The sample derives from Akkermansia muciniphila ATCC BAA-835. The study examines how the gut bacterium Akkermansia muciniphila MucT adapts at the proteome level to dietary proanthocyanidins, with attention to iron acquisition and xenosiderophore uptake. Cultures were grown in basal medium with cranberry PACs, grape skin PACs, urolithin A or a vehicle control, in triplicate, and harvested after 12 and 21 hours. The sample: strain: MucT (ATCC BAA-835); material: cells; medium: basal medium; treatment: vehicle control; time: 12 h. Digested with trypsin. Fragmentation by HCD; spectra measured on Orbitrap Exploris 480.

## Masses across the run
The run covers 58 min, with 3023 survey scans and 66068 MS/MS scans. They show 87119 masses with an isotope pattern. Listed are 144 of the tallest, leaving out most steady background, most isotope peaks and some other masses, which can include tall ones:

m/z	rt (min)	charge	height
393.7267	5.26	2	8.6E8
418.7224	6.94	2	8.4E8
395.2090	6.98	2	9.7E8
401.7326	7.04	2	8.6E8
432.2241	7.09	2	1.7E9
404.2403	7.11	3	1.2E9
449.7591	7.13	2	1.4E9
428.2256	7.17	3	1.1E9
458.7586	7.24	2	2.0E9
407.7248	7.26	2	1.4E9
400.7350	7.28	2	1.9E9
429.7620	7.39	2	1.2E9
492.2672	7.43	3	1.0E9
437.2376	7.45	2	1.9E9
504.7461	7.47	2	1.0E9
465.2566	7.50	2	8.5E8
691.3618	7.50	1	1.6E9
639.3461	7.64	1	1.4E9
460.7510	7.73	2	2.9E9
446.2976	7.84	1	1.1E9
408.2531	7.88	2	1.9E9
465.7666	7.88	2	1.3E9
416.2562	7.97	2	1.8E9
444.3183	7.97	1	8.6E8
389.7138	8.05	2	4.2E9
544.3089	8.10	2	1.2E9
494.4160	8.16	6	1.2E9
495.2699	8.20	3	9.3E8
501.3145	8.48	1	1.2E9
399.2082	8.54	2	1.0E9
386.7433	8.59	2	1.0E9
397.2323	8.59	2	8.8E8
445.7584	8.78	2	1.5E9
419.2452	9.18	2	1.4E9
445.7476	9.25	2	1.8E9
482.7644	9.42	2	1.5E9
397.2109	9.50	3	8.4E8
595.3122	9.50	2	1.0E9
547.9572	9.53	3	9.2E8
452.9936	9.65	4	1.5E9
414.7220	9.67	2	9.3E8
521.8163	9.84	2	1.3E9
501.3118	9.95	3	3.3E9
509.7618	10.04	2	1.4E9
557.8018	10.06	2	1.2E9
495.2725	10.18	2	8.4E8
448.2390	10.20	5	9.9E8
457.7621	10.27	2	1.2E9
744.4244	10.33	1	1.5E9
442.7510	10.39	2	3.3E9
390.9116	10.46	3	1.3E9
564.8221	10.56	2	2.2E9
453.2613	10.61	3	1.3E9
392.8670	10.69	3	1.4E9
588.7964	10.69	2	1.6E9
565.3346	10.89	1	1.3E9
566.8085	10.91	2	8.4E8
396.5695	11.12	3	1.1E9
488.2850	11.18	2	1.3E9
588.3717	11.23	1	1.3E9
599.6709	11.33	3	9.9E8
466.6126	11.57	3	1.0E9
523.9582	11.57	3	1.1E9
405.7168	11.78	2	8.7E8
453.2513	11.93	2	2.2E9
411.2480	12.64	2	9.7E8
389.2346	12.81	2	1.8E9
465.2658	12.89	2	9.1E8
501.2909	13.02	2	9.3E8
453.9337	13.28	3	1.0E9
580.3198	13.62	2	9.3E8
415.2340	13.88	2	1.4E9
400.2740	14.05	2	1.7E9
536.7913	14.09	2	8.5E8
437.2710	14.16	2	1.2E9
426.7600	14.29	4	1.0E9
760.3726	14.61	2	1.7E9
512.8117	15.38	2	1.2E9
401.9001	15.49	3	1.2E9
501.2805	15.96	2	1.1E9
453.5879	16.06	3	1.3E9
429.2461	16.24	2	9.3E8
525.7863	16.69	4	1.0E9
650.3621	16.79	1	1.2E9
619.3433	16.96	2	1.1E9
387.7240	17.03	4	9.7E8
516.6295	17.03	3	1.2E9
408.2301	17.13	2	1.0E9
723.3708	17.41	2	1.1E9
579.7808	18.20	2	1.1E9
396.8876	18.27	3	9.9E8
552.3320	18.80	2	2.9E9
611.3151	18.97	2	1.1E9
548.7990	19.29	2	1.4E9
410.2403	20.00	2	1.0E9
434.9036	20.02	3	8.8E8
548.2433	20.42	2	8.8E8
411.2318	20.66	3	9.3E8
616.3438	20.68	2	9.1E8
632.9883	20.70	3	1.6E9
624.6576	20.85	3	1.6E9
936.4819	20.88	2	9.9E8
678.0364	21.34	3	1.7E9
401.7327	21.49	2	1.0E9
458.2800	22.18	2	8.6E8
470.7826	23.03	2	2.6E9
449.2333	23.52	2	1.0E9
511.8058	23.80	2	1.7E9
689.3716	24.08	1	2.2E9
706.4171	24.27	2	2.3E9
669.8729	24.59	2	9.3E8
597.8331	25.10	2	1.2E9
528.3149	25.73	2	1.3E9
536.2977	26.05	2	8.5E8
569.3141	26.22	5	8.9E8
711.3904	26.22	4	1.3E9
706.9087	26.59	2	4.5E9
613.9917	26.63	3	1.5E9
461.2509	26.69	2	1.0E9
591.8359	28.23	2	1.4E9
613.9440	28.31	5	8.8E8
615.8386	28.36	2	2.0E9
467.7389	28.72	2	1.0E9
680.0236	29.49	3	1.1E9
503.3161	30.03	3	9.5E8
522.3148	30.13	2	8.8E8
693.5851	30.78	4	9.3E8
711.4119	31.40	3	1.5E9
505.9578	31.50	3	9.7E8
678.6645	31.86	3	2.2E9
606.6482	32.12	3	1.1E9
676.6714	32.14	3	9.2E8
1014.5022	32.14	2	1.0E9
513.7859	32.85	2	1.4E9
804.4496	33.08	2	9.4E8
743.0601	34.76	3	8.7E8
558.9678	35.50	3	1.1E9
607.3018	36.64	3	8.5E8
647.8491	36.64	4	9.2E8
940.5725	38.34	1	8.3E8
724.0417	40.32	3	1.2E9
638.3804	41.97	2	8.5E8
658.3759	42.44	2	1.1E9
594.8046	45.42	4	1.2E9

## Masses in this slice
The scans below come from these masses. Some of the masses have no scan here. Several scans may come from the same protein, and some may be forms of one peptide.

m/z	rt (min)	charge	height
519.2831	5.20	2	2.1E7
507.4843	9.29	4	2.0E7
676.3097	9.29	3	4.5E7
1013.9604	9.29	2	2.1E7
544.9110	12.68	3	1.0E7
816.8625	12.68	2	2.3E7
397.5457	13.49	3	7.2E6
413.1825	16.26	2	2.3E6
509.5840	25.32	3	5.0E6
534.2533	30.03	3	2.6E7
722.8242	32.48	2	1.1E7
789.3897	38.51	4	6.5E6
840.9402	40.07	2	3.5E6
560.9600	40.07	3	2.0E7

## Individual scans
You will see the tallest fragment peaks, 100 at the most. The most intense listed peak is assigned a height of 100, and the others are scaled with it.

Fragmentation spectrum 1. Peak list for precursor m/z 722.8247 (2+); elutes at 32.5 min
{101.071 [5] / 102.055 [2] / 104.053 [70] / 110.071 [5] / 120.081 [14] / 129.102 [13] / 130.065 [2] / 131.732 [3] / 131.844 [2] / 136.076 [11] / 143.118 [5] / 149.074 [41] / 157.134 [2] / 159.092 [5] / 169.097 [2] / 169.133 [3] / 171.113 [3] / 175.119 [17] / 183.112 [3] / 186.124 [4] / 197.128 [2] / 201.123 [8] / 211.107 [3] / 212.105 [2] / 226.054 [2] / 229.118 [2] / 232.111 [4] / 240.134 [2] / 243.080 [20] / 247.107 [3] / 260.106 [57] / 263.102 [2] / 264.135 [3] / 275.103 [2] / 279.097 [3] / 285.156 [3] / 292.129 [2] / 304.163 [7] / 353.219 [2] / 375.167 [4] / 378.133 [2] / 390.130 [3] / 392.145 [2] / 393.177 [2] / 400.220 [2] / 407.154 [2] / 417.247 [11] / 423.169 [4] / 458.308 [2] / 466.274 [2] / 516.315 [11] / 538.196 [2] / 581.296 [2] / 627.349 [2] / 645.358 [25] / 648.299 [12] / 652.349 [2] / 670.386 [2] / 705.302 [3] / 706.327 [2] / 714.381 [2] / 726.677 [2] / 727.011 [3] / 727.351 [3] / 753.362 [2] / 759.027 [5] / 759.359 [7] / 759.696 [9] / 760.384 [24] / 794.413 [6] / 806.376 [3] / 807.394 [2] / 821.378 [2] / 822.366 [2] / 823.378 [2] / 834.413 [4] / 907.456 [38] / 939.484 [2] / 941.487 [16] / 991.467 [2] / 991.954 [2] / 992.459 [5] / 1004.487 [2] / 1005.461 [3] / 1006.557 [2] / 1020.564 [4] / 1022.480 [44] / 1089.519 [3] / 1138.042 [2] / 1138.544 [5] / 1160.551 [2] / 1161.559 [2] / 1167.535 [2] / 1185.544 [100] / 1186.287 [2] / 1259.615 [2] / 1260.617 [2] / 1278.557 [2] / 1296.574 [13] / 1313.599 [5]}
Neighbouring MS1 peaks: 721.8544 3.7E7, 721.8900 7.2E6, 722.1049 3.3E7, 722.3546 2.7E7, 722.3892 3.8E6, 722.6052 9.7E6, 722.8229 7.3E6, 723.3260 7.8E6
Peak assignments: 175.119: y1+ | 304.163: y2+ | 417.247: y3+ | 516.315: y4+ | 645.358: y5+ | 760.384: y6+ | 907.456: y7+ | 1022.480: y8+ | 1185.544: y9+ | 1313.599: y10+ | 260.106: b2+ | 423.169: b3+ | 538.196: b4+ | 400.220: y3-NH3+ | 627.349: y5-H2O+ | 1005.461: y8-NH3+ | 1167.535: y9-H2O+ | 1296.574: y10-NH3+ | 648.299: y10-H2O++ | 243.080: b2-NH3+ | 232.111: a2+ | 201.123: internal EV-CO | 211.107: internal EV-H2O | 229.118: internal EV | 263.102: internal DF | 264.135: internal QY-CO | 279.097: internal YD | 292.129: internal QY | 378.133: internal DFD | 392.145: internal FDE | 407.154: internal QYD | 101.071: imm(Q) | 102.055: imm(E) | 104.053: imm(M) | 120.081: imm(F) | 136.076: imm(Y)
Peptide: MQYDFDEVIER, very high, 99%
Protein: cysteine-S-conjugate beta-lyase (Amuc_2102, B2UPN3)

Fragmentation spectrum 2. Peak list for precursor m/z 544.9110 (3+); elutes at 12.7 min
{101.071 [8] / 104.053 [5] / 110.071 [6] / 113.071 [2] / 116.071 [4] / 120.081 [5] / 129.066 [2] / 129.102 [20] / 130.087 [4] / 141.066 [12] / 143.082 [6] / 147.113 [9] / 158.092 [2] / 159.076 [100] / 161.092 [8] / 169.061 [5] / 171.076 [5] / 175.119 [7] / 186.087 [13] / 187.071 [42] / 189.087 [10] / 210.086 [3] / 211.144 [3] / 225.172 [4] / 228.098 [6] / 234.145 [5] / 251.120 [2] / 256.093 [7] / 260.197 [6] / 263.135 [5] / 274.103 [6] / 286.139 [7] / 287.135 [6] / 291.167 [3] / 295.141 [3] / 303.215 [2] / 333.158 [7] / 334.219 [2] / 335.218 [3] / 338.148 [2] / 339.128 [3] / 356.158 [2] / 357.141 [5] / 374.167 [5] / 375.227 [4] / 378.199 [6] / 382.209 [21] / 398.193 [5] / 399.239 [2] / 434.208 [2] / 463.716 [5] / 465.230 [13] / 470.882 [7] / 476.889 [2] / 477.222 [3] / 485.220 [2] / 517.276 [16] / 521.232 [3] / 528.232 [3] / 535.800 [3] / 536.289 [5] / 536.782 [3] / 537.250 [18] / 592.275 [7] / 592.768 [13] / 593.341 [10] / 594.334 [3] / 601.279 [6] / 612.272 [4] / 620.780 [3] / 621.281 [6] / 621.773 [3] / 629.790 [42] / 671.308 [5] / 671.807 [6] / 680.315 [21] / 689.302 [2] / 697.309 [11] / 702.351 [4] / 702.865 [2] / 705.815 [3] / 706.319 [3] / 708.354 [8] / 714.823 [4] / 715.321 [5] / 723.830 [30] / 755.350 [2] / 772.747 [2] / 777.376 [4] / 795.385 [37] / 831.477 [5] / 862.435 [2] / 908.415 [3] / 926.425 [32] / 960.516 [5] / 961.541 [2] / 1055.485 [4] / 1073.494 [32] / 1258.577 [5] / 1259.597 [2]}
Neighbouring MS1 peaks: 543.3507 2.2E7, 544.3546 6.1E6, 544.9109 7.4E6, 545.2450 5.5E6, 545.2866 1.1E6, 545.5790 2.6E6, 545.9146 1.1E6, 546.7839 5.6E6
Peak assignments: 147.113: y1+ | 234.145: y2+ | 291.167: y3+ | 378.199: y4+ | 465.230: y5+ | 708.354: y7+ | 795.385: y8+ | 398.193: y8++ | 926.425: y9+ | 463.716: y9++ | 1073.494: y10+ | 537.250: y10++ | 601.279: y11++ | 1258.577: y12+ | 629.790: y12++ | 680.315: y13++ | 723.830: y14++ | 187.071: b2+ | 274.103: b3+ | 129.102: y1-H2O+ | 130.087: y1-NH3+ | 777.376: y8-H2O+ | 908.415: y9-H2O+ | 1055.485: y10-H2O+ | 592.275: y11-H2O++ | 592.768: y11-NH3++ | 620.780: y12-H2O++ | 621.281: y12-NH3++ | 671.308: y13-H2O++ | 671.807: y13-NH3++ | 714.823: y14-H2O++ | 715.321: y14-NH3++ | 169.061: b2-H2O+ | 256.093: b3-H2O+ | 357.141: b4-H2O+ | 159.076: a2+ | 158.092: internal GQ-CO | 161.092: internal ST-CO | 171.076: internal ST-H2O | 186.087: internal GQ | 189.087: internal ST | 287.135: internal TGQ | 333.158: internal GQF | 374.167: internal STGQ | 101.071: imm(Q) | 104.053: imm(M) | 120.081: imm(F)
Peptide: DASTGQFMSDKSSGSK, very high, 99%
Protein: Uncharacterized protein (CXT95_01455, A0A2N8IXS5)

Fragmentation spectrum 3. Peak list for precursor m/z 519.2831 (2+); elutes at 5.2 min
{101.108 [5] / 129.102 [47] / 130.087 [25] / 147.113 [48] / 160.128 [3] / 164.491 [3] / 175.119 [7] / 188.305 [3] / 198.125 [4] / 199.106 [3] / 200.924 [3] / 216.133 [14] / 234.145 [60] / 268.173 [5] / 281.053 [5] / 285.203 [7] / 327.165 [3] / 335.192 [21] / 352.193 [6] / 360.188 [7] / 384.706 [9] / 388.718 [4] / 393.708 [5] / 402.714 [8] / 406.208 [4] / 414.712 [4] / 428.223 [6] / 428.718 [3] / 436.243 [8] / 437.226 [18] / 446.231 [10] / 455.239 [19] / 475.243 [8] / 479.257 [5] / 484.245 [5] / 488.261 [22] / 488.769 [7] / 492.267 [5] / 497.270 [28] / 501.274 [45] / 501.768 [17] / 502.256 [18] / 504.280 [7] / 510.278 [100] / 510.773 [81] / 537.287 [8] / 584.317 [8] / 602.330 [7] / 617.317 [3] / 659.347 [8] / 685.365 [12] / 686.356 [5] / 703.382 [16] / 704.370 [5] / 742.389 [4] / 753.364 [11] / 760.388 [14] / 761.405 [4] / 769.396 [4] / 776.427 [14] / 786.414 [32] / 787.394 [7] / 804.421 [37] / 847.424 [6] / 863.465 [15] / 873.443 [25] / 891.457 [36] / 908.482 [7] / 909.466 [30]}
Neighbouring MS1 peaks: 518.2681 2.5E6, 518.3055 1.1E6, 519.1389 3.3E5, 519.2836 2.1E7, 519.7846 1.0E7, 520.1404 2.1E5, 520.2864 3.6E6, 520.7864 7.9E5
Peak assignments: 147.113: y1+ | 234.145: y2+ | 335.192: y3+ | 436.243: y4+ | 537.287: y5+ | 753.364: y7+ | 909.466: y8+ | 455.239: y8++ | 285.203: b2+ | 501.274: b4+ | 602.330: b5+ | 703.382: b6+ | 352.193: b6++ | 804.421: b7+ | 402.714: b7++ | 891.457: b8+ | 446.231: b8++ | 129.102: y1-H2O+ | 130.087: y1-NH3+ | 216.133: y2-H2O+ | 268.173: b2-NH3+ | 484.245: b4-NH3+ | 584.317: b5-H2O+ | 685.365: b6-H2O+ | 686.356: b6-NH3+ | 786.414: b7-H2O+ | 787.394: b7-NH3+ | 393.708: b7-H2O++ | 873.443: b8-H2O+ | 437.226: b8-H2O++ | 101.108: a1+ | 776.427: a7+ | 863.465: a8+ | 510.278: precursor-H2O++ | 510.773: precursor-NH3++
Peptide: KRSETTTSK, very high, 99%
Protein: Uncharacterized protein (CXT95_01455, A0A2N8IXS5)

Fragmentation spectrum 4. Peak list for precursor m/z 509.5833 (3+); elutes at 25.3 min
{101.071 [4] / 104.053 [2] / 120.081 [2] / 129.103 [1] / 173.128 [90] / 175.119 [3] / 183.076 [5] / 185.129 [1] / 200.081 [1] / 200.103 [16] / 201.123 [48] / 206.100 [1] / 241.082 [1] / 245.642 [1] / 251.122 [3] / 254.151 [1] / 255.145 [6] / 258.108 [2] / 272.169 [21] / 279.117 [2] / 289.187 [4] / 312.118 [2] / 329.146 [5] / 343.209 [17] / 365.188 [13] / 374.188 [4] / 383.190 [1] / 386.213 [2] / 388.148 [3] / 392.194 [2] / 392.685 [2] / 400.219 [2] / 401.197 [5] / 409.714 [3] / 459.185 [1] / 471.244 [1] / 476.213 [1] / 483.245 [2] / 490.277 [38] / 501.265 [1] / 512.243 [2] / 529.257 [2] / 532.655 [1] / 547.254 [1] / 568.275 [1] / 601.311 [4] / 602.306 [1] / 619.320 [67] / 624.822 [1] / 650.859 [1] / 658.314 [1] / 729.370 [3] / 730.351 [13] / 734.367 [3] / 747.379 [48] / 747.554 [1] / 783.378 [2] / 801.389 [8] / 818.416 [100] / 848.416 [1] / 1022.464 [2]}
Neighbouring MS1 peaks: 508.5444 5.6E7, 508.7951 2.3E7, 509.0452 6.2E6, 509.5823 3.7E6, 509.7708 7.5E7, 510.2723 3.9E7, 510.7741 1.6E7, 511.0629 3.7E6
Peak assignments: 175.119: y1+ | 386.213: y4+ | 734.367: y7+ | 848.416: y8+ | 1022.464: y9+ | 568.275: y10++ | 624.822: y11++ | 279.117: b2+ | 392.194: b3+ | 374.188: b3-H2O+ | 251.122: a2+ | 104.053: imm(M) | 120.081: imm(F)
Peptide: MFILC[Propionamide]NPHNPGGR, low, 40%
Protein: cysteine-S-conjugate beta-lyase (Amuc_2102, B2UPN3), if the peptide is right

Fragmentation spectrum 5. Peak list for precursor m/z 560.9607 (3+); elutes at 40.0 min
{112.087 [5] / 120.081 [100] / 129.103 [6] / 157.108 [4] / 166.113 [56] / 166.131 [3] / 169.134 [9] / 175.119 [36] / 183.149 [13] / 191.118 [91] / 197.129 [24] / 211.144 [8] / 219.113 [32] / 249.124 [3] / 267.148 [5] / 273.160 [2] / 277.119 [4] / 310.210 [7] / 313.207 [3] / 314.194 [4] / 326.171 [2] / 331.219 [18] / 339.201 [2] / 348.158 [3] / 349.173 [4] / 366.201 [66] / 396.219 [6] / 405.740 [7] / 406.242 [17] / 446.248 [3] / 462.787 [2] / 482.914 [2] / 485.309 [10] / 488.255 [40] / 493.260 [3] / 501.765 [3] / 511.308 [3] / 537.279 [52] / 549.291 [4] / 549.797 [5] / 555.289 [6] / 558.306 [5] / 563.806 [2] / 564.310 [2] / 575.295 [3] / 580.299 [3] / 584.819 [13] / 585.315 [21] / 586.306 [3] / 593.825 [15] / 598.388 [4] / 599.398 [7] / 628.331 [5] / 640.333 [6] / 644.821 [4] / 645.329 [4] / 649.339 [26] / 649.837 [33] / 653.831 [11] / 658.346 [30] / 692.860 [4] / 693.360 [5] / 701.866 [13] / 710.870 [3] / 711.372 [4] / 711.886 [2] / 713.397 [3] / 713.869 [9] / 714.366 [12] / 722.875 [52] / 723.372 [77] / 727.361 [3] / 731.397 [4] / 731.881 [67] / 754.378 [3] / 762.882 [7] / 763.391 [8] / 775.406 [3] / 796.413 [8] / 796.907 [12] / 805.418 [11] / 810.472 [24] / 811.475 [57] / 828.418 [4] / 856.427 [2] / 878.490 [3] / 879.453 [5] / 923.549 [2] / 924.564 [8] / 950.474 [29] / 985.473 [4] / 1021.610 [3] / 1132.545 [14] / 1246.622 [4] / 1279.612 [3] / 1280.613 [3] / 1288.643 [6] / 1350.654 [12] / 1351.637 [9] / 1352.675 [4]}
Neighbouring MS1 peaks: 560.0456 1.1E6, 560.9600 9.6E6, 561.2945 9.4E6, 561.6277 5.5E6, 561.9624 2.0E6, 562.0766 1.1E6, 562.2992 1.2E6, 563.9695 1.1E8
Peak assignments: 175.119: y1+ | 331.219: y2+ | 166.113: y2++ | 446.248: y3+ | 273.160: y4++ | 731.397: y5+ | 366.201: y5++ | 501.765: y7++ | 558.306: y8++ | 593.825: y9++ | 658.346: y10++ | 731.881: y11++ | 488.255: y11+++ | 805.418: y12++ | 537.279: y12+++ | 219.113: b2+ | 950.474: b8+ | 1350.654: b11+ | 157.108: y1-H2O+ | 313.207: y2-H2O+ | 314.194: y2-NH3+ | 714.366: y5-NH3+ | 828.418: y6-H2O+ | 549.797: y8-NH3++ | 584.819: y9-H2O++ | 585.315: y9-NH3++ | 649.339: y10-H2O++ | 649.837: y10-NH3++ | 722.875: y11-H2O++ | 723.372: y11-NH3++ | 796.413: y12-H2O++ | 796.907: y12-NH3++ | 191.118: a2+ | 249.124: internal FE-CO | 277.119: internal FE | 348.158: internal FEA | 112.087: imm(R-NH3) | 120.081: imm(F)
Peptide: AFFEAIRDWVDRR, very high, 99%
Protein: cysteine-S-conjugate beta-lyase (Amuc_2102, B2UPN3)

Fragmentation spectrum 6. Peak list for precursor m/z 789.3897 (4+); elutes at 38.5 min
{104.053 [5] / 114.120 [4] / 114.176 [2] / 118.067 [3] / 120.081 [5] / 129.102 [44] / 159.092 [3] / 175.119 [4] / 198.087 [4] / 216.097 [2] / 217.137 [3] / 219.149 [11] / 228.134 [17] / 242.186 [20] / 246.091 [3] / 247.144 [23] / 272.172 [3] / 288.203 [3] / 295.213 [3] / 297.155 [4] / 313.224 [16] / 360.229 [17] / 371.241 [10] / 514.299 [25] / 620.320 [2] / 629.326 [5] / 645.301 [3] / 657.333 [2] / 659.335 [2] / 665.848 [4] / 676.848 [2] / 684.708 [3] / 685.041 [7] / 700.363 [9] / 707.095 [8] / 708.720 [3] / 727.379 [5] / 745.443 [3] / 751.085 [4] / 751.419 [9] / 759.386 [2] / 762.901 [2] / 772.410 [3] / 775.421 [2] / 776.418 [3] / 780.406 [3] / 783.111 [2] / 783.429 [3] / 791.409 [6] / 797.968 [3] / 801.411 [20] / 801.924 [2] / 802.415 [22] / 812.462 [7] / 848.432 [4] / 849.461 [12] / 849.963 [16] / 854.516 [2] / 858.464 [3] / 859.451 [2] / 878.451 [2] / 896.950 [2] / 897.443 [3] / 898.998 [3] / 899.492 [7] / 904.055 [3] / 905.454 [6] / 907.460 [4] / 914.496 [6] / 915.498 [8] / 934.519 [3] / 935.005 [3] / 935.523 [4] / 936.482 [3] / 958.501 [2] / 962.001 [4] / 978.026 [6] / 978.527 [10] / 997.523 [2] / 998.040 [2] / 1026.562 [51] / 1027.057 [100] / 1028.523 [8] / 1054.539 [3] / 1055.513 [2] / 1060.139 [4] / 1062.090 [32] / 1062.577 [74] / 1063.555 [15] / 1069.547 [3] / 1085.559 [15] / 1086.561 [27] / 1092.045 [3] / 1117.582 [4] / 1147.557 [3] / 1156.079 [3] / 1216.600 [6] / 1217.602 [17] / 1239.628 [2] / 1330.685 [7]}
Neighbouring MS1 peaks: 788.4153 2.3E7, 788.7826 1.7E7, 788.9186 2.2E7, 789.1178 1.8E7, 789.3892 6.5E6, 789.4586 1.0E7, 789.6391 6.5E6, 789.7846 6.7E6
Peak assignments: -
Peptide: unidentified
A peptide near this m/z would explain some peaks: VFLMGNLTADPELR, charge 2, m/z 788.42; its peaks: 175.119: y1+ | 247.144: b2+ | 288.203: y2+ | 360.229: b3+ | 514.299: y4+ | 629.326: y5+ | 700.363: y6+ | 775.421: b7+ | 801.411: y7+ | 914.496: y8+ | 1085.559: y10+ | 1216.600: y11+

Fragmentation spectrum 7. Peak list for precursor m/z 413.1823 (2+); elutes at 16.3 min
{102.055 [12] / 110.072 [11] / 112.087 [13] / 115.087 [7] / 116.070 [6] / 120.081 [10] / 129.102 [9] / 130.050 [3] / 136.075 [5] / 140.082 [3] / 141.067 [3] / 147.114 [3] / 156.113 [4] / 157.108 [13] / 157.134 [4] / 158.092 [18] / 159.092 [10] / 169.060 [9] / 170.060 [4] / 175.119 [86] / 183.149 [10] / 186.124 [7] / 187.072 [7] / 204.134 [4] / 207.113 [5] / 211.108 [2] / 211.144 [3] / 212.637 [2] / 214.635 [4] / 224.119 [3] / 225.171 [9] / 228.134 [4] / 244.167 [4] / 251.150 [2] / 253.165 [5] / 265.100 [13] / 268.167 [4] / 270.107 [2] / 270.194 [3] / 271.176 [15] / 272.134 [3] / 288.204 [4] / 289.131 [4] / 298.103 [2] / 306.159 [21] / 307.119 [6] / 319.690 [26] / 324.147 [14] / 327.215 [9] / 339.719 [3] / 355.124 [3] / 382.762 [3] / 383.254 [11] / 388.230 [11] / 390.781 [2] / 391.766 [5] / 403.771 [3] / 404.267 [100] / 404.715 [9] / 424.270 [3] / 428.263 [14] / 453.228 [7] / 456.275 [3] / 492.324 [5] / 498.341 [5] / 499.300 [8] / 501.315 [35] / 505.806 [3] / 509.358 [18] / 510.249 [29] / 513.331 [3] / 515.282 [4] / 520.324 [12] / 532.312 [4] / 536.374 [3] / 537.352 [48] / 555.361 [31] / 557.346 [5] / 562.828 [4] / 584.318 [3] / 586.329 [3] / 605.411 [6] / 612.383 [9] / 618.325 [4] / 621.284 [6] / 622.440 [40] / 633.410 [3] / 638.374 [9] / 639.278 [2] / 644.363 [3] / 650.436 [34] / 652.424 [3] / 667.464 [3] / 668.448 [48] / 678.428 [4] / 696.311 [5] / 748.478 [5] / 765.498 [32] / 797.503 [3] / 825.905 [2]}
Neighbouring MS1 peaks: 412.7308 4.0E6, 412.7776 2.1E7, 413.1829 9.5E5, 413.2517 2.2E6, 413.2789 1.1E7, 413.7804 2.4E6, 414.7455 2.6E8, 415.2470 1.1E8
Peak assignments: 175.119: y1+ | 306.159: y2+ | 453.228: y3+ | 510.249: y4+ | 696.311: y6+ | 187.072: b2+ | 157.108: y1-H2O+ | 158.092: y1-NH3+ | 289.131: y2-NH3+ | 621.284: y5-H2O+ | 169.060: b2-H2O+ | 298.103: b3-H2O+ | 355.124: b4-H2O+ | 102.055: a1+ | 112.087: imm(R-NH3) | 120.081: imm(F)
Peptide: EGEGFMR, very high, 99%
Protein: cysteine-S-conjugate beta-lyase (Amuc_2102, B2UPN3)
Probably co-isolated: RLGPILR, charge 2, m/z 412.78; its peaks: 270.194: b2+ | 288.204: y2+ | 327.215: b3+ | 424.270: b4+ | 498.341: y4+ | 537.352: b5+ | 555.361: y5+ | 650.436: b6+ | 668.448: y6+

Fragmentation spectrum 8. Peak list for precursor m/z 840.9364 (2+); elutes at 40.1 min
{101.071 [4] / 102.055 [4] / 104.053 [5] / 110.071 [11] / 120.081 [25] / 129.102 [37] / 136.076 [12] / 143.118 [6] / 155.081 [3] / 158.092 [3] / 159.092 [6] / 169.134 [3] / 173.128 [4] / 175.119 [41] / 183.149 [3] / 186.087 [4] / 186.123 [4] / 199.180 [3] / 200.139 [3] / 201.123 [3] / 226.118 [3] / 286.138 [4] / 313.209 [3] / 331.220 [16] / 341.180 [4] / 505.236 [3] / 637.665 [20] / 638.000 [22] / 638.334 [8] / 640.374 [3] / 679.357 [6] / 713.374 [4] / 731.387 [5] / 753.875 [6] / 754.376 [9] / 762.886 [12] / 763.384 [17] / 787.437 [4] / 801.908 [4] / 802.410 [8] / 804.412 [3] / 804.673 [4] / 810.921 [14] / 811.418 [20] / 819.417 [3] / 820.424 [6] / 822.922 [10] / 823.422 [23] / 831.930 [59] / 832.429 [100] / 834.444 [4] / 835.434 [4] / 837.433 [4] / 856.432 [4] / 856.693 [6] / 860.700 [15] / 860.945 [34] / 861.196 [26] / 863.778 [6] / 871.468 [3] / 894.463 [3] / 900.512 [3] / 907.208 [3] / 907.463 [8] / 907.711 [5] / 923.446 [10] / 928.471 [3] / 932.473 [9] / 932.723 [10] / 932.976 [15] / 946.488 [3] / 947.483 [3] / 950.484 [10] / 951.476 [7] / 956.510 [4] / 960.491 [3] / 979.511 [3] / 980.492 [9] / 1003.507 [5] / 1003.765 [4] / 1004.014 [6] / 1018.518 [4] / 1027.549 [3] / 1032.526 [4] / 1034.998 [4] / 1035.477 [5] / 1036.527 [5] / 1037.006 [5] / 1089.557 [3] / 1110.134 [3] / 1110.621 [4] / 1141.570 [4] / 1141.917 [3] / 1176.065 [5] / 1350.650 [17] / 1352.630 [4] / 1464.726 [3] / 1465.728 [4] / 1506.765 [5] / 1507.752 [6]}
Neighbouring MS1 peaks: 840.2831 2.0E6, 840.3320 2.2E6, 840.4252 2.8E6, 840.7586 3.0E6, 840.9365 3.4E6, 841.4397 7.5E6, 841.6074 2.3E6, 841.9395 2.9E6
Same neutral mass as scan 5, in a different charge state and at about the same time. The peaks in common include scan 5's b8+, b11+, y1+, y2+ and y5+.
Peak assignments: 175.119: y1+ | 331.220: y2+ | 731.387: y5+ | 679.357: b6+ | 835.434: b7+ | 950.484: b8+ | 1350.650: b11+ | 1506.765: b12+ | 753.875: b12++ | 158.092: y1-NH3+ | 313.209: y2-H2O+ | 713.374: y5-H2O+ | 932.473: b8-H2O+ | 831.930: precursor-H2O++ | 832.429: precursor-NH3++ | 102.055: imm(E) | 120.081: imm(F) | 159.092: imm(W) | 754.376: b12++ isotope
Peptide: AFFEAIRDWVDRR, high, 85%
Protein: cysteine-S-conjugate beta-lyase (Amuc_2102, B2UPN3)

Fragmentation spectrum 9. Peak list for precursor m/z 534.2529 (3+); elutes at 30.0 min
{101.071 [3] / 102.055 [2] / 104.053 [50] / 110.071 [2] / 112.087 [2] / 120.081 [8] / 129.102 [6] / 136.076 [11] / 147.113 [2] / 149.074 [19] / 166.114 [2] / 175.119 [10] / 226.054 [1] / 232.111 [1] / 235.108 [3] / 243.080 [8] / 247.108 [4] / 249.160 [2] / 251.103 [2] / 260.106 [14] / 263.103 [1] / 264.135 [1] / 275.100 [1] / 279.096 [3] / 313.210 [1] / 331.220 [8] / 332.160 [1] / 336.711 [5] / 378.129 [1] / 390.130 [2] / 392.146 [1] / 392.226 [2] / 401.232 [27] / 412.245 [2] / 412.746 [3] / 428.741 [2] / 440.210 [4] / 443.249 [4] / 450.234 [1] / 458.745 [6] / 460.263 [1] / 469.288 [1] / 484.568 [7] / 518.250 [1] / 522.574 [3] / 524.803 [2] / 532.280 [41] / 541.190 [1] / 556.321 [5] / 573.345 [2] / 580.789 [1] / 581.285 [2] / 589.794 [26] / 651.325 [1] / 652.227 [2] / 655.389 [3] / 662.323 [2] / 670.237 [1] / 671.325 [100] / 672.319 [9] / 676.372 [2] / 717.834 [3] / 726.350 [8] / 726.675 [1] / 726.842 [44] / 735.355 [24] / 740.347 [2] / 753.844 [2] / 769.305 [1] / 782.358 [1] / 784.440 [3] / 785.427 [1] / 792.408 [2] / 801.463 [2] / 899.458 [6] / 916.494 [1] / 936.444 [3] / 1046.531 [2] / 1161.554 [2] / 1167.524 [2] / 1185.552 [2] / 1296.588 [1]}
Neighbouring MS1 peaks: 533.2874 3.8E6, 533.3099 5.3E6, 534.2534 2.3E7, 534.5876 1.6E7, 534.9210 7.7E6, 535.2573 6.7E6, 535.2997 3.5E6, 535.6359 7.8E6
Relative to scan 1, the neutral mass is about 156.10 Da heavier. Recurring here: that scan's b2+ and y1+. Moved by the same mass: scan 1's y2+ to 460.263 (y3+ here), y3+ to 573.345 (y4+ here), y5+ to 801.463 (y6+ here).
Peak assignments: 175.119: y1+ | 331.220: y2+ | 166.114: y2++ | 460.263: y3+ | 573.345: y4+ | 336.711: y5++ | 801.463: y6+ | 401.232: y6++ | 458.745: y7++ | 532.280: y8++ | 589.794: y9++ | 671.325: y10++ | 735.355: y11++ | 260.106: b2+ | 313.210: y2-H2O+ | 556.321: y4-NH3+ | 655.389: y5-NH3+ | 392.226: y6-H2O++ | 899.458: y7-NH3+ | 450.234: y7-NH3++ | 1046.531: y8-NH3+ | 1161.554: y9-NH3+ | 580.789: y9-H2O++ | 581.285: y9-NH3++ | 662.323: y10-H2O++ | 726.350: y11-H2O++ | 726.842: y11-NH3++ | 243.080: b2-NH3+ | 232.111: a2+ | 235.108: internal DF-CO | 251.103: internal YD-CO | 263.103: internal DF | 279.096: internal YD | 378.129: internal DFD | 392.146: internal FDE | 541.190: internal YDFD | 101.071: imm(Q) | 102.055: imm(E) | 104.053: imm(M) | 112.087: imm(R-NH3) | 120.081: imm(F) | 136.076: imm(Y)
Peptide: MQYDFDEVIERR, very high, 99%
Protein: cysteine-S-conjugate beta-lyase (Amuc_2102, B2UPN3)

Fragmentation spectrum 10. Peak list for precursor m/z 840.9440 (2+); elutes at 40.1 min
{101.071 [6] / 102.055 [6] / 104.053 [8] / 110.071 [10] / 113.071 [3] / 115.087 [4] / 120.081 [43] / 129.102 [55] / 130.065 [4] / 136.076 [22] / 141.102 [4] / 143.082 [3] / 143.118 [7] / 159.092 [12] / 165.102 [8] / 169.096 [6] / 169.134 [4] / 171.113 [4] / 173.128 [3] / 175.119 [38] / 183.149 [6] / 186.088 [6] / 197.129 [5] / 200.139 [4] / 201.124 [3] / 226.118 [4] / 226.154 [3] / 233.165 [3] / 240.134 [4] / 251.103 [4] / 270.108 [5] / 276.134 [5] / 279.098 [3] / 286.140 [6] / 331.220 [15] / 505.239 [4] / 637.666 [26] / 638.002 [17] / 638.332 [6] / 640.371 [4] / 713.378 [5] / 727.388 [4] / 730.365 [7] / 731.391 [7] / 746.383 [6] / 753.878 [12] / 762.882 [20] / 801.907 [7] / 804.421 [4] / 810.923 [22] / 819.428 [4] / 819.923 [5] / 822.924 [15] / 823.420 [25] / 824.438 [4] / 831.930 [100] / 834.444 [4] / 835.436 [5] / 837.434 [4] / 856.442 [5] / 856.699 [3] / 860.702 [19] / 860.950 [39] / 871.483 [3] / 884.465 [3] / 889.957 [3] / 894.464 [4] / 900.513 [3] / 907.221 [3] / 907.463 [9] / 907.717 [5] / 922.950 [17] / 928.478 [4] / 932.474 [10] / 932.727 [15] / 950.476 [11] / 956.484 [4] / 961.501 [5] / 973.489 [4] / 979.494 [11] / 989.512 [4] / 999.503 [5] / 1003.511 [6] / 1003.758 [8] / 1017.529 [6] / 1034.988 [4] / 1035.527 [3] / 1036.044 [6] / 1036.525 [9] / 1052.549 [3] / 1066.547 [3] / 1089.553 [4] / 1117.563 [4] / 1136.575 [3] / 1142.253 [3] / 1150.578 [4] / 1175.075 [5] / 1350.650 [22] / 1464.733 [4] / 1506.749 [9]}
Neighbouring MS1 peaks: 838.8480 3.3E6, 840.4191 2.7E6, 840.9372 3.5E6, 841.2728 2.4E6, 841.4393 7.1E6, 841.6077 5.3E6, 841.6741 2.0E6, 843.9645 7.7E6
The same neutral mass as scan 5, at another charge and at about the same time. Recurring here: scan 5's b8+, b11+, y1+, y2+ and y5+.
Peak assignments: 175.119: y1+ | 331.220: y2+ | 731.391: y5+ | 950.476: b8+ | 1350.650: b11+ | 1506.749: b12+ | 753.878: b12++ | 713.378: y5-H2O+ | 831.930: precursor-H2O++ | 102.055: imm(E) | 120.081: imm(F) | 159.092: imm(W)
Peptide: AFFEAIRDWVDRR, moderate, 70%
Protein: cysteine-S-conjugate beta-lyase (Amuc_2102, B2UPN3), if the peptide is right

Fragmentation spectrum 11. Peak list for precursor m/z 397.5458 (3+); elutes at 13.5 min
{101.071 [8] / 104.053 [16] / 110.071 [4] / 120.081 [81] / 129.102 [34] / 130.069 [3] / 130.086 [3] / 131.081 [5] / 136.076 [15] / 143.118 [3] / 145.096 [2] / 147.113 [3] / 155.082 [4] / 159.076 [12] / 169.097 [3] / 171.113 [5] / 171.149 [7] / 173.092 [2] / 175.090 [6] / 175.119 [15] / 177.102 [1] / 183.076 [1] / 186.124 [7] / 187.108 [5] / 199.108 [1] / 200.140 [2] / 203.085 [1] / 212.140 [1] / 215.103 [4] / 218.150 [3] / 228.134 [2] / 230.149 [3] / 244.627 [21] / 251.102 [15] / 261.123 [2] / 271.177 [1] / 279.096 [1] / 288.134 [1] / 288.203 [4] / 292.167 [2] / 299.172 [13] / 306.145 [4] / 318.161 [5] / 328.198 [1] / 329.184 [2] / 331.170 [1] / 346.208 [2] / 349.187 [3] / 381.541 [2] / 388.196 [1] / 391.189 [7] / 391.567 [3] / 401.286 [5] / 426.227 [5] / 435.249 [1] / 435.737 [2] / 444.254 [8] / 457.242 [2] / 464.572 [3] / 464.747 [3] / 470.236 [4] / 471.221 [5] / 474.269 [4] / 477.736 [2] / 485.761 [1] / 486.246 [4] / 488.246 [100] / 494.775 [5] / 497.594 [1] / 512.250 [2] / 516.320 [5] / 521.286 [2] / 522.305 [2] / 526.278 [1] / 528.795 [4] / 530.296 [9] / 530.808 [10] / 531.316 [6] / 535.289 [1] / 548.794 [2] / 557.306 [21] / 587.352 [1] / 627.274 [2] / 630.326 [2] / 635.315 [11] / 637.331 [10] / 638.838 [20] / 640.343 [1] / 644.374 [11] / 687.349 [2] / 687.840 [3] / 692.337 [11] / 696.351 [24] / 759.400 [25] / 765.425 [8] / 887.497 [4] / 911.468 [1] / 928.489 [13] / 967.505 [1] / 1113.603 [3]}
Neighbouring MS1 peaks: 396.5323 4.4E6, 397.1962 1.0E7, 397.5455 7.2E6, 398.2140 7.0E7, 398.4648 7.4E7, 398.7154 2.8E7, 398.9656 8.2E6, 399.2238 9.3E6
Peak assignments: -
Peptide: unassigned
A peptide near this m/z would explain some peaks: VVDYGKYKYQQAK, charge 4, m/z 398.21; its peaks: 147.113: y1+ | 218.150: y2+ | 346.208: y3+ | 474.269: y4+ | 637.331: y5+ | 765.425: y6+ | 928.489: y7+ | 1113.603: y9+

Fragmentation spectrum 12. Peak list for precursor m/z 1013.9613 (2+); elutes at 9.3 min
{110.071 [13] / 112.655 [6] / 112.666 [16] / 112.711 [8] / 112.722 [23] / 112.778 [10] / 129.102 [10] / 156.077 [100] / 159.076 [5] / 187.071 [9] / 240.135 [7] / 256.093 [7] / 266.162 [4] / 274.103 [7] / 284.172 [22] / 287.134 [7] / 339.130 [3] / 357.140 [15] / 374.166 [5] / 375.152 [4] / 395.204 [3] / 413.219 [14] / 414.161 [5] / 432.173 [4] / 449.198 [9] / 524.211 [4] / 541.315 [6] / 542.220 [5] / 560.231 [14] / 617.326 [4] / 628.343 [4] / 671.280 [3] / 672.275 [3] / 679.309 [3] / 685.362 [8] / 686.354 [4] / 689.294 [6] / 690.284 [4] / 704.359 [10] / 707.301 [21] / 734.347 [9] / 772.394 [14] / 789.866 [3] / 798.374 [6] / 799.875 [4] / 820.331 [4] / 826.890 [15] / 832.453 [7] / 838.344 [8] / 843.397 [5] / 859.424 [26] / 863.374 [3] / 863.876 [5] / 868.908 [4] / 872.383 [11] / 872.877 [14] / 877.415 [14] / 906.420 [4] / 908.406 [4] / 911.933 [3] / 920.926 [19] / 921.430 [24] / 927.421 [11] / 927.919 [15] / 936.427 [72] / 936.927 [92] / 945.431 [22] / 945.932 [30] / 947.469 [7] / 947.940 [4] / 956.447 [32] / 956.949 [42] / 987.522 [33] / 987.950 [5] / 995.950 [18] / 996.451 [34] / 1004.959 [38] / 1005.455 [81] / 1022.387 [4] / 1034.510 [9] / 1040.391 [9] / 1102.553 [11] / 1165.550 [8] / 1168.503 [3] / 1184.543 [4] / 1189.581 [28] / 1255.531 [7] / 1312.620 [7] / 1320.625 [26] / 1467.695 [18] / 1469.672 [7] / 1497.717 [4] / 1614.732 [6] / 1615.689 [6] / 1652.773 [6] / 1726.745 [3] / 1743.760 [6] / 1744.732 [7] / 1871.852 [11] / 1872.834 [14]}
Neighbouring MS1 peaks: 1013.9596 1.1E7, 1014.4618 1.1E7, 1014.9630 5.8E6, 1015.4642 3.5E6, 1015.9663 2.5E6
Compared with scan 2, the neutral mass is about 394.20 Da heavier. The peaks in common include that scan's b2+ and b3+. Shifted by that mass: that scan's y1+ to 541.315 (y4+ here), y2+ to 628.343 (y5+ here), y3+ to 685.362 (y6+ here), y4+ to 772.394 (y7+ here), y5+ to 859.424 (y8+ here).
Peak assignments: 156.077: y1+ | 284.172: y2+ | 413.219: y3+ | 541.315: y4+ | 628.343: y5+ | 685.362: y6+ | 772.394: y7+ | 859.424: y8+ | 987.522: y9+ | 1102.553: y10+ | 1189.581: y11+ | 1320.625: y12+ | 1467.695: y13+ | 734.347: y13++ | 798.374: y14++ | 1652.773: y15+ | 826.890: y15++ | 877.415: y16++ | 920.926: y17++ | 956.447: y18++ | 187.071: b2+ | 274.103: b3+ | 375.152: b4+ | 432.173: b5+ | 560.231: b6+ | 707.301: b7+ | 838.344: b8+ | 1040.391: b10+ | 1168.503: b11+ | 1255.531: b12+ | 1614.732: b16+ | 1743.760: b17+ | 872.383: b17++ | 1871.852: b18+ | 936.427: b18++ | 266.162: y2-H2O+ | 395.204: y3-H2O+ | 789.866: y14-NH3++ | 868.908: y16-NH3++ | 911.933: y17-H2O++ | 947.940: y18-NH3++ | 256.093: b3-H2O+ | 357.140: b4-H2O+ | 414.161: b5-H2O+ | 542.220: b6-H2O+ | 689.294: b7-H2O+ | 690.284: b7-NH3+ | 820.331: b8-H2O+ | 1022.387: b10-H2O+ | 1726.745: b17-NH3+ | 863.374: b17-H2O++ | 863.876: b17-NH3++ | 927.421: b18-H2O++ | 927.919: b18-NH3++ | 159.076: a2+ | 679.309: a7+ | 1004.959: precursor-H2O++ | 1005.455: precursor-NH3++ | 287.134: internal TGQ | 374.166: internal STGQ | 110.071: imm(H) | 921.430: y17++ isotope | 936.927: b18++ isotope | 956.949: y18++ isotope
Peptide: DASTGQFMSDKSSGSKEKH, very high, 99%
Protein: Uncharacterized protein (CXT95_01455, A0A2N8IXS5)

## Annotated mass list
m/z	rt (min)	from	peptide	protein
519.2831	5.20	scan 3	KRSETTTSK	Uncharacterized protein (A0A2N8IXS5)
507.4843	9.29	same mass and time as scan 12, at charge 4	DASTGQFMSDKSSGSKEKH	Uncharacterized protein (A0A2N8IXS5)
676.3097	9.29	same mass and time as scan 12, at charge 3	DASTGQFMSDKSSGSKEKH	Uncharacterized protein (A0A2N8IXS5)
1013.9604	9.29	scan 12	DASTGQFMSDKSSGSKEKH	Uncharacterized protein (A0A2N8IXS5)
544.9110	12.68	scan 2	DASTGQFMSDKSSGSK	Uncharacterized protein (A0A2N8IXS5)
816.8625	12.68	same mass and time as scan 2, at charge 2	DASTGQFMSDKSSGSK	Uncharacterized protein (A0A2N8IXS5)
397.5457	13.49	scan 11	no label	-
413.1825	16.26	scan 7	EGEGFMR	cysteine-S-conjugate beta-lyase (B2UPN3)
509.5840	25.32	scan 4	MFILC[Propionamide]NPHNPGGR (only a guess)	cysteine-S-conjugate beta-lyase (B2UPN3), if the peptide is right
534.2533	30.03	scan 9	MQYDFDEVIERR	cysteine-S-conjugate beta-lyase (B2UPN3)
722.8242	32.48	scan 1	MQYDFDEVIER	cysteine-S-conjugate beta-lyase (B2UPN3)
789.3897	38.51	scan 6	no label	-
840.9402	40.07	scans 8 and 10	AFFEAIRDWVDRR	cysteine-S-conjugate beta-lyase (B2UPN3)
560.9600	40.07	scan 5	AFFEAIRDWVDRR	cysteine-S-conjugate beta-lyase (B2UPN3)

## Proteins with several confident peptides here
- Scans 1, 5, 7, 8 and 9: 4 peptides of cysteine-S-conjugate beta-lyase (Amuc_2102, B2UPN3). These scans cover residues 1-12, 68-80 and 361-367 of its 400 residues. Scans 4 and 10 may belong here too.
- Scans 2, 3 and 12: 3 peptides of Uncharacterized protein (CXT95_01455, A0A2N8IXS5). These scans cover residues 30-38 and 46-64 of its 64 residues.